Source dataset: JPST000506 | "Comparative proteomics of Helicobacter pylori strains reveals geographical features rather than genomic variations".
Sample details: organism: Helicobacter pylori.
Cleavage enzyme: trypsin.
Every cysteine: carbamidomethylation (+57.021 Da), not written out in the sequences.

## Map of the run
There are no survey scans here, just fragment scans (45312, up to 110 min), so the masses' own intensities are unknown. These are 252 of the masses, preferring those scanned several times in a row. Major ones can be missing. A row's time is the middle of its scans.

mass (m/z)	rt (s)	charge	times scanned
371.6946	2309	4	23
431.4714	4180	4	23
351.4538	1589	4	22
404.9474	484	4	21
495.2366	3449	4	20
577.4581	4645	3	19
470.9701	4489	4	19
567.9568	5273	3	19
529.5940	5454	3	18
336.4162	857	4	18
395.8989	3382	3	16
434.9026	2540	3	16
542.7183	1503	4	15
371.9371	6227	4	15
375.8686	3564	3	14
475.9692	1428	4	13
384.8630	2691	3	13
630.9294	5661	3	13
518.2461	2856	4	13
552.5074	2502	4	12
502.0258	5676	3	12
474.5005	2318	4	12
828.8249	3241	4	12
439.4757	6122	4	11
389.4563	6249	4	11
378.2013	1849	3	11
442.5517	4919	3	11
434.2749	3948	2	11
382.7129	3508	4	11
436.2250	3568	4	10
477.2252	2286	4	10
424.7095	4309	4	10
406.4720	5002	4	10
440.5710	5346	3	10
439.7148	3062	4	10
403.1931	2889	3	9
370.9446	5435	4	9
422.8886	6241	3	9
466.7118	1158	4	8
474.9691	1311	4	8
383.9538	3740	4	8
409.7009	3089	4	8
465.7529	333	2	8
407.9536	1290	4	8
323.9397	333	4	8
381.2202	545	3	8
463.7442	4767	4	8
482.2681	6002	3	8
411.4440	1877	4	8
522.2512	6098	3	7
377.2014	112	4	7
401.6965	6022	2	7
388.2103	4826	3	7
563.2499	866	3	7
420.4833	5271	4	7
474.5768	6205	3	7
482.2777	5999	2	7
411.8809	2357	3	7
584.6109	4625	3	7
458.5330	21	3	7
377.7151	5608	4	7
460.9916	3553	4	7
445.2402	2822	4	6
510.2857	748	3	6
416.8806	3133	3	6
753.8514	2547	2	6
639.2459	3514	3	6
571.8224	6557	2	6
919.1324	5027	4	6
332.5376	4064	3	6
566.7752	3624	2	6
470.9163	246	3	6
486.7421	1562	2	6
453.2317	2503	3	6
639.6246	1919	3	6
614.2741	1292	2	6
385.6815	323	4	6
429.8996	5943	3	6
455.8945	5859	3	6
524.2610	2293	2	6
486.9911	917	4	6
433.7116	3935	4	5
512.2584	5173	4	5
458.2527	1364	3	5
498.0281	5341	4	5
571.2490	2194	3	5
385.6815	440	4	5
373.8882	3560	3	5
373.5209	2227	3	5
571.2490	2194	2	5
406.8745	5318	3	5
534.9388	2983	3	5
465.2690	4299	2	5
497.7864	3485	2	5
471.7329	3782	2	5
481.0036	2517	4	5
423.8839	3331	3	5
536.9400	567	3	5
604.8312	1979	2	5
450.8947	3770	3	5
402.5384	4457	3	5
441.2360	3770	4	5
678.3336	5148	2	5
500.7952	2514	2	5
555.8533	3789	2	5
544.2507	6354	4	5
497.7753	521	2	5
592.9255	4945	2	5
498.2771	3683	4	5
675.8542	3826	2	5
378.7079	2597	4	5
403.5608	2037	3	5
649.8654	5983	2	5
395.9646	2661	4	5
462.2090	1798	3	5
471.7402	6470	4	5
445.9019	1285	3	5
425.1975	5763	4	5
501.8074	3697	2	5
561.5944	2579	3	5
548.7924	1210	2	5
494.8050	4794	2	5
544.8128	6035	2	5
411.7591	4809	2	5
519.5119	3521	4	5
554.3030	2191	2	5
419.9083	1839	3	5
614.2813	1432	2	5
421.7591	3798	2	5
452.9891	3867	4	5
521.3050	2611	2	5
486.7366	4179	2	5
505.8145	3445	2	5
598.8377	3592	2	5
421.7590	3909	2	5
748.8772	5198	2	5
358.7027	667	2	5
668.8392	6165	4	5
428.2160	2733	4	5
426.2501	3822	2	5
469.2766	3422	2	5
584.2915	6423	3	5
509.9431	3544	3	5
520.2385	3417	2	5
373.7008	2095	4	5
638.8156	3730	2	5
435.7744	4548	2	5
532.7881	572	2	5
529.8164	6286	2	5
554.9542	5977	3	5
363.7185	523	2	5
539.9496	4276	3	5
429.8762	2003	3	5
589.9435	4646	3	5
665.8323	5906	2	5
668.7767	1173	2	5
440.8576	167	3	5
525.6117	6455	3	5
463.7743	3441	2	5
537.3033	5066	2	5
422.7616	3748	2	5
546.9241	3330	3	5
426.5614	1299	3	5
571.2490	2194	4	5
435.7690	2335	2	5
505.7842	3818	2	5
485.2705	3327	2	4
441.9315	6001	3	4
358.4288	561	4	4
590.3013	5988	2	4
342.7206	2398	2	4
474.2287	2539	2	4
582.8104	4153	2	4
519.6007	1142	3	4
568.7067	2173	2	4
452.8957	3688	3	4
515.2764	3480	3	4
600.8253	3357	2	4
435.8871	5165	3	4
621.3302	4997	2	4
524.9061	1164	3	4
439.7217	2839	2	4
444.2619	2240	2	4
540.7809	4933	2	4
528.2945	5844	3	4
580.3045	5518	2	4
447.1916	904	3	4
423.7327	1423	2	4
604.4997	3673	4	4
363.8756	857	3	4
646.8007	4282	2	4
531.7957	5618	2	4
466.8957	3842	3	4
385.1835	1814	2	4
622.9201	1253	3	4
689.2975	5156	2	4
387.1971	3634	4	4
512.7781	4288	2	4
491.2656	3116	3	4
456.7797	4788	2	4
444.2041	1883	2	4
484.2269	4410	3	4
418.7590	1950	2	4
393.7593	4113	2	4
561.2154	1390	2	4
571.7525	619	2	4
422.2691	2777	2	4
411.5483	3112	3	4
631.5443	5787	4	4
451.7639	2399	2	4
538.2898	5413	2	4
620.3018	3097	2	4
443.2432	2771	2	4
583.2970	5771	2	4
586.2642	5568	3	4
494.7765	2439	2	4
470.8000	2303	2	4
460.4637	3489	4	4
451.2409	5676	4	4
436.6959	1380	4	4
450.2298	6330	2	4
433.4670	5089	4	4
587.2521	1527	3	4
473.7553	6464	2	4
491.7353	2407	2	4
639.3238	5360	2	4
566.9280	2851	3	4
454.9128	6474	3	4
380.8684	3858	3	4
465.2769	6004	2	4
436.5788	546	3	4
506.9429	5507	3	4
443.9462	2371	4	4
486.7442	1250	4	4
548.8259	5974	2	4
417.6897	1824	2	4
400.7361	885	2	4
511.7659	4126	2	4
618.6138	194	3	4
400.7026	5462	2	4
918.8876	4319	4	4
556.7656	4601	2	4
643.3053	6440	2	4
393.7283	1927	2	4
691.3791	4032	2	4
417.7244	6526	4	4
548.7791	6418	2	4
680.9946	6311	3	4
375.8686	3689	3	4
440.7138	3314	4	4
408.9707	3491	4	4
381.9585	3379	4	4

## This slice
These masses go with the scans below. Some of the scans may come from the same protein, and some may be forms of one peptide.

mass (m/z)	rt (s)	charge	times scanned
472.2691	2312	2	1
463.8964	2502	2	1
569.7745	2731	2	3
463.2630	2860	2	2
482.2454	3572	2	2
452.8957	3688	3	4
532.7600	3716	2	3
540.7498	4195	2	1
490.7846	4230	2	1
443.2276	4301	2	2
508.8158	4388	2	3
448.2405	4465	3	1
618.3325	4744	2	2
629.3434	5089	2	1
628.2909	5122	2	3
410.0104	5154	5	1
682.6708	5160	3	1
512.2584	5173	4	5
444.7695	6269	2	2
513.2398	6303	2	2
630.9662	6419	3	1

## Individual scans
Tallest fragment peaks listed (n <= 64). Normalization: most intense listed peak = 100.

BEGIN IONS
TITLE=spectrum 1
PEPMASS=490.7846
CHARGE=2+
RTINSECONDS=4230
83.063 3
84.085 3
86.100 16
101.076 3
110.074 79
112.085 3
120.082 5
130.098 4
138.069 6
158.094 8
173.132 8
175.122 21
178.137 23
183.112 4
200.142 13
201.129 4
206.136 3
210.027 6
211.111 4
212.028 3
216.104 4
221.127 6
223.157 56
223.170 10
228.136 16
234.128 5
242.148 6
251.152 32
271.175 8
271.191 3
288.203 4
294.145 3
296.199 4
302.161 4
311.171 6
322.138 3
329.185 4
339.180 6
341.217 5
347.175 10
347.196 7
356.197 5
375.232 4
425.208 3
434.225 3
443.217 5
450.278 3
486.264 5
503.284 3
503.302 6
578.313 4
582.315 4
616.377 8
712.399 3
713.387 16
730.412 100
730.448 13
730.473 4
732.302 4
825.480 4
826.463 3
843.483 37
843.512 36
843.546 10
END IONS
Candidate sequences:
#1 HLNLQSLR (high)
Source protein: Phosphoglucosamine mutase (glmM, P25177)
Fragment assignments:
y1	175.12
y2	288.20
y3	375.23
y4	503.30
y5	616.38
y6	730.41
y7	843.51
b2	251.15
y1-NH3	158.09
y2-NH3	271.18
y4-NH3	486.26
y6-H2O	712.40
y6-NH3	713.39
y7-H2O	825.48
y7-NH3	826.46
a2	223.16
internal LN-CO	200.14
internal LN	228.14
internal LQS-H2O	311.17
internal LQS	329.19
internal LNL	341.22
internal NLQ	356.20
immonium H	110.07

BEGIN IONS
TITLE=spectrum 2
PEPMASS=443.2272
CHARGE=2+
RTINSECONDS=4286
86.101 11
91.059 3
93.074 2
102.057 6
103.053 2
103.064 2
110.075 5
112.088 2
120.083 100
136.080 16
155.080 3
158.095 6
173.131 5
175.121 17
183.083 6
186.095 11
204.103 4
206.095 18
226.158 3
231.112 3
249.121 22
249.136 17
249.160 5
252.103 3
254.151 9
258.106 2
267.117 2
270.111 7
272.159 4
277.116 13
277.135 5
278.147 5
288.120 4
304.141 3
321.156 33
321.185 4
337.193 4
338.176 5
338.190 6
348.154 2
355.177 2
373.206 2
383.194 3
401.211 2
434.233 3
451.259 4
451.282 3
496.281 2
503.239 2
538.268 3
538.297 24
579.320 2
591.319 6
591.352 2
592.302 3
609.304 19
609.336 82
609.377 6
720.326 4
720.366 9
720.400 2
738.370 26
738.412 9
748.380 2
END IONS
Candidate sequences:
#1 FEASIYR (high)
Source protein: Isoleucine--tRNA ligase (ileS, P56456)
Fragment assignments:
y1	175.12
y2	338.18
y3	451.26
y4	538.30
y5	609.34
y6	738.37
b2	277.12
b3	348.15
y1-NH3	158.10
y2-NH3	321.16
y3-NH3	434.23
y5-H2O	591.32
y5-NH3	592.30
y6-H2O	720.37
a2	249.12
internal ASI	272.16
immonium F	120.08

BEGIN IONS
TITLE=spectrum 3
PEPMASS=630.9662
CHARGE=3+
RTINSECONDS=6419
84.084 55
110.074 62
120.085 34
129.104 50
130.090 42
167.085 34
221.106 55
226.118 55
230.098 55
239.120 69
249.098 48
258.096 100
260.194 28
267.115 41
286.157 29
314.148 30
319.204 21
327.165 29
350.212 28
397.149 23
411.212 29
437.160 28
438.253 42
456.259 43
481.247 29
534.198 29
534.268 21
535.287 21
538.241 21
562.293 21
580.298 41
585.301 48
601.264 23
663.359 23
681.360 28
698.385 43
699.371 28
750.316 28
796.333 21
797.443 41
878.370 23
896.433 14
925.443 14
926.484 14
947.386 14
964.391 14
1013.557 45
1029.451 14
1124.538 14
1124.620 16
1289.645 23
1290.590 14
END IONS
Candidate sequences:
#1 TN(+0.98)KPCFESEVLEHTAK (fairly high)
Source protein: a variant or close relative of Isoleucine--tRNA ligase (ileS, P56456)
Fragment assignments:
y4	456.26
y5	585.30
y6	698.39
y7	797.44
y8	926.48
y11	1289.65
b7	878.37
y4-H2O	438.25
y6-NH3	681.36
y10-H2O	1124.54
b3-H2O	327.17
b8-H2O	947.39
immonium H	110.07

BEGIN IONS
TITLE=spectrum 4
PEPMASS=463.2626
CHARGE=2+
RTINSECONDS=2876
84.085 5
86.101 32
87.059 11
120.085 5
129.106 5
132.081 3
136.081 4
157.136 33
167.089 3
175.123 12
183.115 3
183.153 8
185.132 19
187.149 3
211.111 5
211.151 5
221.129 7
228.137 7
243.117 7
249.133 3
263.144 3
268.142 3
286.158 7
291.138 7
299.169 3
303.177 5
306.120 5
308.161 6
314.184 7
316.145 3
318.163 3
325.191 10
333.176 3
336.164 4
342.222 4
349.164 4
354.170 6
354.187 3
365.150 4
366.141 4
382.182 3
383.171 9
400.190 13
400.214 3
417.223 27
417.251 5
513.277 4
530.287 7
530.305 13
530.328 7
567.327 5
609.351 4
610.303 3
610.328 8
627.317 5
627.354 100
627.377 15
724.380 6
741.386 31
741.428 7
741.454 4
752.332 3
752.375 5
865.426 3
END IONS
Candidate sequences:
#1 ALNPLNQR (high)
Source protein: a variant or close relative of Isoleucine--tRNA ligase (ileS, P56456)
Fragment assignments:
y2	303.18
y3	417.22
y4	530.31
y5	627.35
y5²⁺	314.18
y6	741.39
b2	185.13
b3	299.17
y3-NH3	400.19
y4-NH3	513.28
y5-NH3	610.33
y6-NH3	724.38
a2	157.14

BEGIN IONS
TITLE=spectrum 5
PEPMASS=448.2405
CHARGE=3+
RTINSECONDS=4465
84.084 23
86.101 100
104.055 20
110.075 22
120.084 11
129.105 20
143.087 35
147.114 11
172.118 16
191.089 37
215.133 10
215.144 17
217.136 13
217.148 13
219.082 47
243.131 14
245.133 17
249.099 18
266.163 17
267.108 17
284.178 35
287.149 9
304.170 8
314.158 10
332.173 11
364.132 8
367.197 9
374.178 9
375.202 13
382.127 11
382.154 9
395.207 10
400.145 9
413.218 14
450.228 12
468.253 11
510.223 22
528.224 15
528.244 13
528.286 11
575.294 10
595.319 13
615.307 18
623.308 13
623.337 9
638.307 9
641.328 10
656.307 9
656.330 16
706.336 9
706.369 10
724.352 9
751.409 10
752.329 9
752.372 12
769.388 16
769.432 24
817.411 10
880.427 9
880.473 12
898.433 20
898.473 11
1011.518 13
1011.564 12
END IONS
Candidate sequences:
#1 LSMLEIKDEHK (high)
Source protein: Glutamyl-tRNA(Gln) amidotransferase subunit C (gatC, O25626)
Fragment assignments:
y1	147.11
y2	284.18
y3	413.22
y4	528.24
y5	656.33
y6	769.43
y7	898.47
y8	1011.56
y10²⁺	615.31
b3	332.17
y2-H2O	266.16
y3-H2O	395.21
y4-H2O	510.22
y6-H2O	751.41
y7-H2O	880.47
b3-H2O	314.16
a3	304.17
immonium M	104.06
immonium H	110.08

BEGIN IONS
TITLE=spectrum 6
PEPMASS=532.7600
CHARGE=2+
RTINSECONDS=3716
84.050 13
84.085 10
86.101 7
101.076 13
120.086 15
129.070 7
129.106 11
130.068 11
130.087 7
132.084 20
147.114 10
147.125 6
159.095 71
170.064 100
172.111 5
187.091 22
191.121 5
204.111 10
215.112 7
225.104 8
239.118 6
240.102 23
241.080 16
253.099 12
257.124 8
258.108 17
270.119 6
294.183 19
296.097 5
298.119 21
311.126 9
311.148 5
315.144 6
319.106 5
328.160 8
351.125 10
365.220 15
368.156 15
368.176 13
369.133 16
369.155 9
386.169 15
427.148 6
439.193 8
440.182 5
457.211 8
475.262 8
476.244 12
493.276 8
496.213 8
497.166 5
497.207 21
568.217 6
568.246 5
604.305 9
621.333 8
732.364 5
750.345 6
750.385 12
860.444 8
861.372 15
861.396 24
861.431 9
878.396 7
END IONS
Candidate sequences:
#1 WQEQQAFK (high)
Source protein: Isoleucine--tRNA ligase (ileS, P56456)
Fragment assignments:
y1	147.11
y2	294.18
y3	365.22
y4	493.28
y5	621.33
y6	750.39
b2	315.14
y1-NH3	130.09
y4-NH3	476.24
y5-NH3	604.31
y6-H2O	732.36
y7-NH3	861.40
b2-NH3	298.12

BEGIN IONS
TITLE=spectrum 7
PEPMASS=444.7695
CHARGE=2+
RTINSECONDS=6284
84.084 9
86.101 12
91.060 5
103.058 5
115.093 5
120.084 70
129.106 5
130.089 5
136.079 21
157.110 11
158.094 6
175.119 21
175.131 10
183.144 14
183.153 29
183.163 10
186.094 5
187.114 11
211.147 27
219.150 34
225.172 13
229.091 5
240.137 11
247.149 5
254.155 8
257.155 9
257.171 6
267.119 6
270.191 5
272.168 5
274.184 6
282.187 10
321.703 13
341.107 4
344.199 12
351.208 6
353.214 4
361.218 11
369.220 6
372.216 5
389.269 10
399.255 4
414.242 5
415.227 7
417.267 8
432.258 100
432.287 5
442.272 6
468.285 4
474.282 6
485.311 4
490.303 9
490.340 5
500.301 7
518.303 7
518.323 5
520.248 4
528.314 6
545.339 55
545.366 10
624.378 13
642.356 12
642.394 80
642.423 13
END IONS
Candidate sequences:
#1 FVPLASVR (high)
Source protein: Aspartate-semialdehyde dehydrogenase (asd, A0AAD1DAR9)
Fragment assignments:
y1	175.12
y2	274.18
y3	361.22
y4	432.26
y5	545.34
y6	642.39
y6²⁺	321.70
b2	247.15
b3	344.20
b5	528.31
y1-H2O	157.11
y1-NH3	158.09
y4-H2O	414.24
y4-NH3	415.23
y6-H2O	624.38
a2	219.15
internal PLASV	468.29

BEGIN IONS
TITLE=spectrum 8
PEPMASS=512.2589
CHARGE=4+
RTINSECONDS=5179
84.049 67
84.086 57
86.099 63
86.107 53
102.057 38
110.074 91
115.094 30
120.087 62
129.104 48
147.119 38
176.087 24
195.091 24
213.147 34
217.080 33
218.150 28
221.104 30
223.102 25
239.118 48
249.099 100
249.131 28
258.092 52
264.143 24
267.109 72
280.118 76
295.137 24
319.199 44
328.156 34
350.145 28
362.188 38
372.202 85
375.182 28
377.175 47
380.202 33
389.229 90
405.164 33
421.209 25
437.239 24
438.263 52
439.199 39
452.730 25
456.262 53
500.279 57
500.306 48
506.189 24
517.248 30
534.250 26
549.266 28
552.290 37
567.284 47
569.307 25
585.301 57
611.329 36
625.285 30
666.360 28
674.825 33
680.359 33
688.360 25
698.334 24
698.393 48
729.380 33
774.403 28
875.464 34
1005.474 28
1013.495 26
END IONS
Relative to scan 3, this peptide measures about 155.13 Da heavier. The peaks in common include scan 3's y4, y5 and y6.
Candidate sequences:
#1 RTNKPCFESEVLEHTAK (fairly high)
#2 RTNKPCFESEVLEHATK (very low)
Source protein: a variant or close relative of Isoleucine--tRNA ligase (ileS, P56456)
Fragment assignments (top candidate):
y2	218.15
y3	319.20
y4	456.26
y5	585.30
y6	698.39
b3	372.20
b4	500.31
b7²⁺	452.73
b8²⁺	517.25
b10²⁺	625.29
b11²⁺	674.83
y1-H2O	129.10
y5-H2O	567.28
internal PCF	405.16
internal EHTA	439.20
immonium L/I	86.10
immonium E	102.06
immonium H	110.07

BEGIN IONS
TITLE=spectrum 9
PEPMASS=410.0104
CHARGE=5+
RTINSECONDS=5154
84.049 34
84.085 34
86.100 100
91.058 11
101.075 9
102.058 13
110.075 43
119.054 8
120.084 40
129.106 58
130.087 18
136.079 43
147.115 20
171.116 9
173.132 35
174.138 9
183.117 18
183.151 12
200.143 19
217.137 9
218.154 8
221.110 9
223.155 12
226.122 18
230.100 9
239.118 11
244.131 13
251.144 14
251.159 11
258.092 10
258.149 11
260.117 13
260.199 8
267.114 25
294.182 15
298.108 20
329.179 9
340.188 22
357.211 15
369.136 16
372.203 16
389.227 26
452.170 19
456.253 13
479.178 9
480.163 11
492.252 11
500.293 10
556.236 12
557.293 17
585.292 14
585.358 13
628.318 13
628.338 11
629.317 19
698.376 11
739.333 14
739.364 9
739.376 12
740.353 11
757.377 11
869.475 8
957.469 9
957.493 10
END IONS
The same neutral mass as scan 8, in a different charge state and at about the same time. The peaks in common include that scan's b3, y2, y4 and y5.
Candidate sequences:
#1 RTNKPCFESEVLEHTAK (medium)
#2 RTNKPCFESEVLEHATK (very low)
Source protein: a variant or close relative of Isoleucine--tRNA ligase (ileS, P56456), if the peptide is right
Fragment assignments (top candidate):
y1	147.12
y2	218.15
y4	456.25
y5	585.29
y6	698.38
b3	372.20
b4	500.29
b6	757.38
y1-NH3	130.09
b6-H2O	739.36
b6-NH3	740.35

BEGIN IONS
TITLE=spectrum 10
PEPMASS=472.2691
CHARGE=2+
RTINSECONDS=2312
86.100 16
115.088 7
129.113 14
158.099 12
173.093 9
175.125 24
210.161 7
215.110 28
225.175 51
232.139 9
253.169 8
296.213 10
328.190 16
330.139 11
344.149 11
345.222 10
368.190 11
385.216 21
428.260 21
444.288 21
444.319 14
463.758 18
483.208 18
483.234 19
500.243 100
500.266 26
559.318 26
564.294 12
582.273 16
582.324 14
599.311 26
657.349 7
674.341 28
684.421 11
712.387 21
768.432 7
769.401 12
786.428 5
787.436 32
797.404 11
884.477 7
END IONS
Candidate sequences:
#1 RIDDVIGR (high)
Source protein: Phosphoglucosamine mutase (glmM, P25177)
Fragment assignments:
y2	232.14
y3	345.22
y4	444.29
y5	559.32
y6	674.34
b3	385.22
b4	500.24
b5	599.31
b6	712.39
y2-NH3	215.11
b3-NH3	368.19
a1	129.11
precursor-NH3²⁺	463.76

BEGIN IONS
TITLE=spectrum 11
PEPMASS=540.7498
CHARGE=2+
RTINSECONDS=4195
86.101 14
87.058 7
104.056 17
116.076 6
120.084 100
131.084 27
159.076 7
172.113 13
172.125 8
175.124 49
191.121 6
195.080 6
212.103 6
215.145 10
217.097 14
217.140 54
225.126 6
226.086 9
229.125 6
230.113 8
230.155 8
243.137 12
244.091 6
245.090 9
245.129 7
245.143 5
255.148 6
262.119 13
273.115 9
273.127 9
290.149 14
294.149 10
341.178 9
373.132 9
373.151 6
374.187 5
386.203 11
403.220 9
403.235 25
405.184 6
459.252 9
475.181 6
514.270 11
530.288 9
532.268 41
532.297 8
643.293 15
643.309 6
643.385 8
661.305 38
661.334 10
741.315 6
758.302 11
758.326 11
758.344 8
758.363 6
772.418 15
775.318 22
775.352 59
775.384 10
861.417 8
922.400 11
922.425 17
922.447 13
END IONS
Candidate sequences:
#1 SAFNEELDR (high)
Source protein: Isoleucine--tRNA ligase (ileS, P56456)
Fragment assignments:
y2	290.15
y3	403.24
y4	532.27
y5	661.31
y6	775.35
y7	922.43
b2	159.08
y2-NH3	273.12
y3-NH3	386.20
y4-H2O	514.27
y5-H2O	643.31
y6-NH3	758.33
a2	131.08
internal NEE	373.13

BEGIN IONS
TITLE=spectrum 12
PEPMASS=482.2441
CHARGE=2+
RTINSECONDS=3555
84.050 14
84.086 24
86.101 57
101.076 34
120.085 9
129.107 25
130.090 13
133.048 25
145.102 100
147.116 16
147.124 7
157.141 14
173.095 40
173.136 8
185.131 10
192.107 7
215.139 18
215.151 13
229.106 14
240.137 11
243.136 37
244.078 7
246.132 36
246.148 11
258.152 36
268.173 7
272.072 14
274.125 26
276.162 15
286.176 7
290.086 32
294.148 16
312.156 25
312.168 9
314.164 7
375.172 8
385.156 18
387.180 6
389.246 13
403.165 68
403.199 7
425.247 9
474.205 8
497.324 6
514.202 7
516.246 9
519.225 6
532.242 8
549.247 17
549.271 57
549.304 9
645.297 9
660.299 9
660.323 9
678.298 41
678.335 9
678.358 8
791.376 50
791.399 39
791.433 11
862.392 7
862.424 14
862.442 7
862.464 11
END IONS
Candidate sequences:
#1 TALECLEK (high)
Source protein: Aspartate-semialdehyde dehydrogenase (asd, A0AAD1DAR9)
Fragment assignments:
y1	147.12
y2	276.16
y3	389.25
y4	549.27
y6	791.40
y7	862.44
b2	173.10
b3	286.18
y1-NH3	130.09
y2-H2O	258.15
y4-NH3	532.24
y5-H2O	660.30
b3-H2O	268.17

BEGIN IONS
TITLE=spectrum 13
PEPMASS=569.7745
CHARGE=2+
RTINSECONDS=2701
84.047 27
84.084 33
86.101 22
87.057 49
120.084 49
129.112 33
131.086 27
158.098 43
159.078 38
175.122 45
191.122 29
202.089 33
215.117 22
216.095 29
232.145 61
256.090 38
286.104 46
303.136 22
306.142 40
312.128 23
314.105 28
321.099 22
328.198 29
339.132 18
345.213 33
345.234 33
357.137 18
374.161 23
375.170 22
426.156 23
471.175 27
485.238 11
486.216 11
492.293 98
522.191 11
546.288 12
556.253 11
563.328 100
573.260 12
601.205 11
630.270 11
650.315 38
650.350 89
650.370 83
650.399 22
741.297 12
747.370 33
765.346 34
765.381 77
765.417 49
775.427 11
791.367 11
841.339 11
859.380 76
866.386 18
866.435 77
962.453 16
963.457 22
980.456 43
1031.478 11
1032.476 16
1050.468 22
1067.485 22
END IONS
Candidate sequences:
#1 ASNTDSAFIGR (high)
Source protein: a variant or close relative of Aspartate-semialdehyde dehydrogenase (asd, A0AAD1DAR9)
Fragment assignments:
y1	175.12
y4	492.29
y5	563.33
y6	650.37
y7	765.38
y8	866.44
b2	159.08
b4	374.16
y2-NH3	215.12
y3-NH3	328.20
y7-H2O	747.37
y9-H2O	962.45
y9-NH3	963.46
y10-NH3	1050.47
b3-NH3	256.09
b4-NH3	357.14
b5-H2O	471.18
internal SAF	306.14
immonium R	129.11

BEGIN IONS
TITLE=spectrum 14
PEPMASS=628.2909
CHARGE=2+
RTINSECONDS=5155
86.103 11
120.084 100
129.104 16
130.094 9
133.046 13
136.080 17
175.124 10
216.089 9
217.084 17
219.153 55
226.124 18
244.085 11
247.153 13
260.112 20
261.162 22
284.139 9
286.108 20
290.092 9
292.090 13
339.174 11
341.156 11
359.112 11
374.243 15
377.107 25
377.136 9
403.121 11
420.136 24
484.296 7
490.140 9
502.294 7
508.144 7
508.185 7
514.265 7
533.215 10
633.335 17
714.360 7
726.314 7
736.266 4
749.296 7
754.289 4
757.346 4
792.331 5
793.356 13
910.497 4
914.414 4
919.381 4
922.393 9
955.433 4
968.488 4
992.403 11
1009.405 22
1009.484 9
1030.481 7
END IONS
Candidate sequences:
#1 FVSECMQLNK (fairly high)
Source protein: Phosphoglucosamine mutase (glmM, P25177)
Fragment assignments:
y3	374.24
y4	502.29
y5	633.34
y6	793.36
y7	922.39
b6	754.29
y8-NH3	992.40
b6-H2O	736.27
a2	219.15

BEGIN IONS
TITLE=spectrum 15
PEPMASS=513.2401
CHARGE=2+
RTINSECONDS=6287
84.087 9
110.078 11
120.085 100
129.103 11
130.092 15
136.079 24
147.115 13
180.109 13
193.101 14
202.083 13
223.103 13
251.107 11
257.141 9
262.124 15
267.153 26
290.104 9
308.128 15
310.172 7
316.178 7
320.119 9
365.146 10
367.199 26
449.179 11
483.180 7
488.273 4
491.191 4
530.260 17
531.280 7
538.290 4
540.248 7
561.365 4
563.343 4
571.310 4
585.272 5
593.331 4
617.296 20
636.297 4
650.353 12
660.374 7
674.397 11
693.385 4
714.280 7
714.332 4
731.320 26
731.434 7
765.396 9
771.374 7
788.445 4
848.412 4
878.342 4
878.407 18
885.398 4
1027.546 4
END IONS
Candidate sequences:
#1 FFNSYGYK (high)
Source protein: Phosphoglucosamine mutase (glmM, P25177)
Fragment assignments:
y1	147.12
y2	310.17
y3	367.20
y4	530.26
y5	617.30
y7	878.41
y1-H2O	129.10
a2	267.15
internal SYG	308.13
internal NSY	365.15

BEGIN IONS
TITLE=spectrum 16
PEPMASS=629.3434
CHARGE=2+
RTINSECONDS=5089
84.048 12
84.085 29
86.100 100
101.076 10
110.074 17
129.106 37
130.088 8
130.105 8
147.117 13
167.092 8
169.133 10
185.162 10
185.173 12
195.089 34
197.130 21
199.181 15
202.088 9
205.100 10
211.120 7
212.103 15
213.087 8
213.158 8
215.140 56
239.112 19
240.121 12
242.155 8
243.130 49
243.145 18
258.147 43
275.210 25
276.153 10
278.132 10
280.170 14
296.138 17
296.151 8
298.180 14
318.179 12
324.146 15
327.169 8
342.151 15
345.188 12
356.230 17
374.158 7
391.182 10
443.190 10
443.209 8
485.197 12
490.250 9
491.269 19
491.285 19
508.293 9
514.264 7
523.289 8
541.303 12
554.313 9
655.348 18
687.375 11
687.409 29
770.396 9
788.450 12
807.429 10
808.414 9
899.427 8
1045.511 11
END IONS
Candidate sequences:
#1 VITHGFIVDEK (high)
Source protein: Isoleucine--tRNA ligase (ileS, P56456)
Fragment assignments:
y2	276.15
y3	391.18
y4	490.25
y7	807.43
y9	1045.51
b2	213.16
b5	508.29
b6	655.35
y1-NH3	130.09
y2-H2O	258.15
y3-NH3	374.16
y9-H2O²⁺	514.26
a2	185.16
immonium H	110.07

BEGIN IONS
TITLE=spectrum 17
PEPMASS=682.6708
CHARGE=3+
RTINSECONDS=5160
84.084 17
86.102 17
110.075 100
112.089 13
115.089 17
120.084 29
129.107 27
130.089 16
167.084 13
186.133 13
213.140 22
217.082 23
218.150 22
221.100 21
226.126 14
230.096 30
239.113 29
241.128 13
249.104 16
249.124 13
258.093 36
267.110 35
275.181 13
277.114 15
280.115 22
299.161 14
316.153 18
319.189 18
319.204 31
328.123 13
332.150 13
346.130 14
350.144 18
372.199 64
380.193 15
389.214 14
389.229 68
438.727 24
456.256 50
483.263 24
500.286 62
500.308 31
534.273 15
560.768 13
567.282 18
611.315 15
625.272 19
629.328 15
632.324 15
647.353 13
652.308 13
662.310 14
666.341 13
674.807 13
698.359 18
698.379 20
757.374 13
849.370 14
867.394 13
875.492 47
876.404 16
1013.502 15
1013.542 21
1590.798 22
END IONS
Same neutral mass as scan 8, at another charge and at about the same time. Recurring here: scan 8's b3, y2, y3, y4 and y6.
Candidate sequences:
#1 RTNKPCFESEVLEHTAK (fairly high)
#2 RTNKPCFESEVLEHATK (very low)
Source protein: a variant or close relative of Isoleucine--tRNA ligase (ileS, P56456)
Fragment assignments (top candidate):
y2	218.15
y3	319.20
y4	456.26
y6	698.38
y9	1013.54
b3	372.20
b4	500.29
b6	757.37
b9²⁺	560.77
b11²⁺	674.81
y5-H2O	567.28
b2-NH3	241.13
b4-NH3	483.26
internal SEV	316.15
internal LEH	380.19
immonium F	120.08

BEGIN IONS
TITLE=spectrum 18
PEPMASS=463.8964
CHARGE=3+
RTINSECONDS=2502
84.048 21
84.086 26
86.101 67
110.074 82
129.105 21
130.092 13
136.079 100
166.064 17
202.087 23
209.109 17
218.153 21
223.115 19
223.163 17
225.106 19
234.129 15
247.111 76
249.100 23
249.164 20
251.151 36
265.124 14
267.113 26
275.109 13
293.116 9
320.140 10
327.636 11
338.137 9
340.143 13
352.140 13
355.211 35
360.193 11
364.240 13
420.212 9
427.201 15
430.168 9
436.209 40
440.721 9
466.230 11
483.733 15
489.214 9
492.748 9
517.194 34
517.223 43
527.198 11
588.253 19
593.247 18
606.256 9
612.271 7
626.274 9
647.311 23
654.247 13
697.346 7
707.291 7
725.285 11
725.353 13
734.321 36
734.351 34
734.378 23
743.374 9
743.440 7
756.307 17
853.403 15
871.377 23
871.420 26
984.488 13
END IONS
Candidate sequences:
#1 EYIIHSYEHAK (high)
Source protein: Ribosome maturation factor RimM (rimM, A0A7K1P0R3)
Fragment assignments:
y2	218.15
y3	355.21
y5	647.31
y6	734.35
y7	871.42
y7²⁺	436.21
y8	984.49
y8²⁺	492.75
b2	293.12
b6	743.37
y7-H2O	853.40
y7-H2O²⁺	427.20
b2-H2O	275.11
b6-H2O	725.35
a2	265.12
immonium H	110.07
immonium Y	136.08

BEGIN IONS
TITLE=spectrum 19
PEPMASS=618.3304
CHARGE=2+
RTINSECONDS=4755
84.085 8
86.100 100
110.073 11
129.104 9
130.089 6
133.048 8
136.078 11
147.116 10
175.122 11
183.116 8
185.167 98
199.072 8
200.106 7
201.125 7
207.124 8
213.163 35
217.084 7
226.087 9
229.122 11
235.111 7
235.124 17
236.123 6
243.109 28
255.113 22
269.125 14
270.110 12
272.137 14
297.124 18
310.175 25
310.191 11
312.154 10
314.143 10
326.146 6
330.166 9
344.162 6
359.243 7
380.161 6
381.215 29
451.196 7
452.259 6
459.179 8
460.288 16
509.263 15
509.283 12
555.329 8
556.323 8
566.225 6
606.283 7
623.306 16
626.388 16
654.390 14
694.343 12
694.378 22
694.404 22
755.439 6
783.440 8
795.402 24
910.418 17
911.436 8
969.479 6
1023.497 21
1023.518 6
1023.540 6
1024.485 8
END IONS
Candidate sequences:
#1 IVLDTANGAAYK (high)
Source protein: Phosphoglucosamine mutase (glmM, P25177)
Fragment assignments:
y2	310.18
y3	381.22
y4	452.26
y5	509.26
y6	623.31
y7	694.34
y8	795.40
y9	910.42
y10	1023.52
b2	213.16
y1-NH3	130.09
y6-NH3	606.28
a2	185.17
internal ANG	243.11
internal LDT-H2O	312.15
internal ANGA	314.14
internal LDT	330.17
immonium Y	136.08

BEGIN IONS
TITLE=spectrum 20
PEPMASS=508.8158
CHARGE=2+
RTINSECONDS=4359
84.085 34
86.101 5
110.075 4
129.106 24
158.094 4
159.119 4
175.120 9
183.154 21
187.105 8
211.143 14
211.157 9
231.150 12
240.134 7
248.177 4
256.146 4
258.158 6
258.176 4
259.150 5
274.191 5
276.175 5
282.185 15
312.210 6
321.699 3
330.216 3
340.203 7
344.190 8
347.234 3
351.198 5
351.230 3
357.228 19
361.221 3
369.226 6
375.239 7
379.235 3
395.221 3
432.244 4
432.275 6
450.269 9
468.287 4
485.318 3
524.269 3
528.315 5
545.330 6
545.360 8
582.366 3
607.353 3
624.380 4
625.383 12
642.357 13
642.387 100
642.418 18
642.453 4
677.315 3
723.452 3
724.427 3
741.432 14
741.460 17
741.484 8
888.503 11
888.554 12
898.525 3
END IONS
Against scan 7, this peptide measures about 128.09 Da heavier. Shared peaks include scan 7's y1, y2, y3, y5, y6 and y6²⁺. Shifted by that mass: that scan's b2 to 375.24 (b3 here).
Candidate sequences:
#1 KFVPLASVR (high)
Source protein: Aspartate-semialdehyde dehydrogenase (asd, A0AAD1DAR9)
Fragment assignments:
y1	175.12
y2	274.19
y3	361.22
y5	545.33
y6	642.39
y6²⁺	321.70
y7	741.46
b2	276.18
b3	375.24
y1-NH3	158.09
y3-NH3	344.19
y5-NH3	528.32
y6-H2O	624.38
y7-H2O	723.45
y7-NH3	724.43
b2-H2O	258.16
b3-H2O	357.23
a2	248.18

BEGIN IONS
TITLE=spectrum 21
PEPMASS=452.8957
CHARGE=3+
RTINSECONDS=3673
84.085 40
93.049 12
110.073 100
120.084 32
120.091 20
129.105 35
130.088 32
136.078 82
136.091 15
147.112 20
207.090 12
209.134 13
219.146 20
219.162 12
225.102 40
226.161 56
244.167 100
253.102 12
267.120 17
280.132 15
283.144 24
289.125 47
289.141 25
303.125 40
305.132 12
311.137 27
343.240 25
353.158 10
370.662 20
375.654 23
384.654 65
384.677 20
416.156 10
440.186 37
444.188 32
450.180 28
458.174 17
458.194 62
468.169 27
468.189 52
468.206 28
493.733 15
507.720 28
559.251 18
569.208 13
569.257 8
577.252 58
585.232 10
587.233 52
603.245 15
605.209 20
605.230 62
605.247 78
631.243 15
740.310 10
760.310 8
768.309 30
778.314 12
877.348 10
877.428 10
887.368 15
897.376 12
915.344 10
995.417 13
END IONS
Candidate sequences:
#1 HSQDHYFVVPK (high)
Source protein: Glutamyl-tRNA(Gln) amidotransferase subunit C (gatC, O25626)
Fragment assignments:
y1	147.11
y2	244.17
y3	343.24
b2	225.10
b3	353.16
b4	468.19
b5	605.25
b5²⁺	303.13
b6	768.31
b6²⁺	384.65
b7²⁺	458.19
b8²⁺	507.72
y1-NH3	130.09
b2-H2O	207.09
b4-H2O	450.18
b5-H2O	587.23
b6-H2O²⁺	375.65
b7-H2O	897.38
a5	577.25
a6	740.31
internal DHY	416.16
immonium H	110.07
immonium F	120.08
immonium Y	136.08

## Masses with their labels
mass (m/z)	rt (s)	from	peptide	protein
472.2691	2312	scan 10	RIDDVIGR	glmM
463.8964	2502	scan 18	EYIIHSYEHAK	rimM
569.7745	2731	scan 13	ASNTDSAFIGR	a variant or close relative of asd
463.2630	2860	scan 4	ALNPLNQR	a variant or close relative of ileS
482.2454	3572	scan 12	TALECLEK	asd
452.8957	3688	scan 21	HSQDHYFVVPK	gatC
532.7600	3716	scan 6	WQEQQAFK	ileS
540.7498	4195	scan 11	SAFNEELDR	ileS
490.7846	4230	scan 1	HLNLQSLR	glmM
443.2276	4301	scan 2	FEASIYR	ileS
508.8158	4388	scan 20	KFVPLASVR	asd
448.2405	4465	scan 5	LSMLEIKDEHK	gatC
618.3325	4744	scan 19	IVLDTANGAAYK	glmM
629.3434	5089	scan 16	VITHGFIVDEK	ileS
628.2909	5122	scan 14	FVSECMQLNK	glmM
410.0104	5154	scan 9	RTNKPCFESEVLEHTAK (uncertain)	a variant or close relative of ileS, if the peptide is right
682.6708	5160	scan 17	RTNKPCFESEVLEHTAK	a variant or close relative of ileS
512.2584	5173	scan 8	RTNKPCFESEVLEHTAK	a variant or close relative of ileS
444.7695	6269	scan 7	FVPLASVR	asd
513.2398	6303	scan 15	FFNSYGYK	glmM
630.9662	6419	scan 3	TN(+0.98)KPCFESEVLEHTAK	a variant or close relative of ileS

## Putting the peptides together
- Scans 1, 10, 14, 15 and 19: 5 peptides of Phosphoglucosamine mutase (glmM, P25177). These scans cover residues 110-117, 151-158, 170-189 and 312-321 of its 445 residues.
- Scans 2, 3, 4, 6, 8, 11, 16 and 17: 7 peptides of Isoleucine--tRNA ligase (ileS, P56456) or of its close relatives. Scan 9 may belong here too.
- Scans 5 and 21: 2 peptides of Glutamyl-tRNA(Gln) amidotransferase subunit C (gatC, O25626). These scans cover residues 14-24 and 80-90 of its 93 residues.
- Scans 7, 12, 13 and 20: 4 peptides of Aspartate-semialdehyde dehydrogenase (asd, A0AAD1DAR9) or of its close relatives.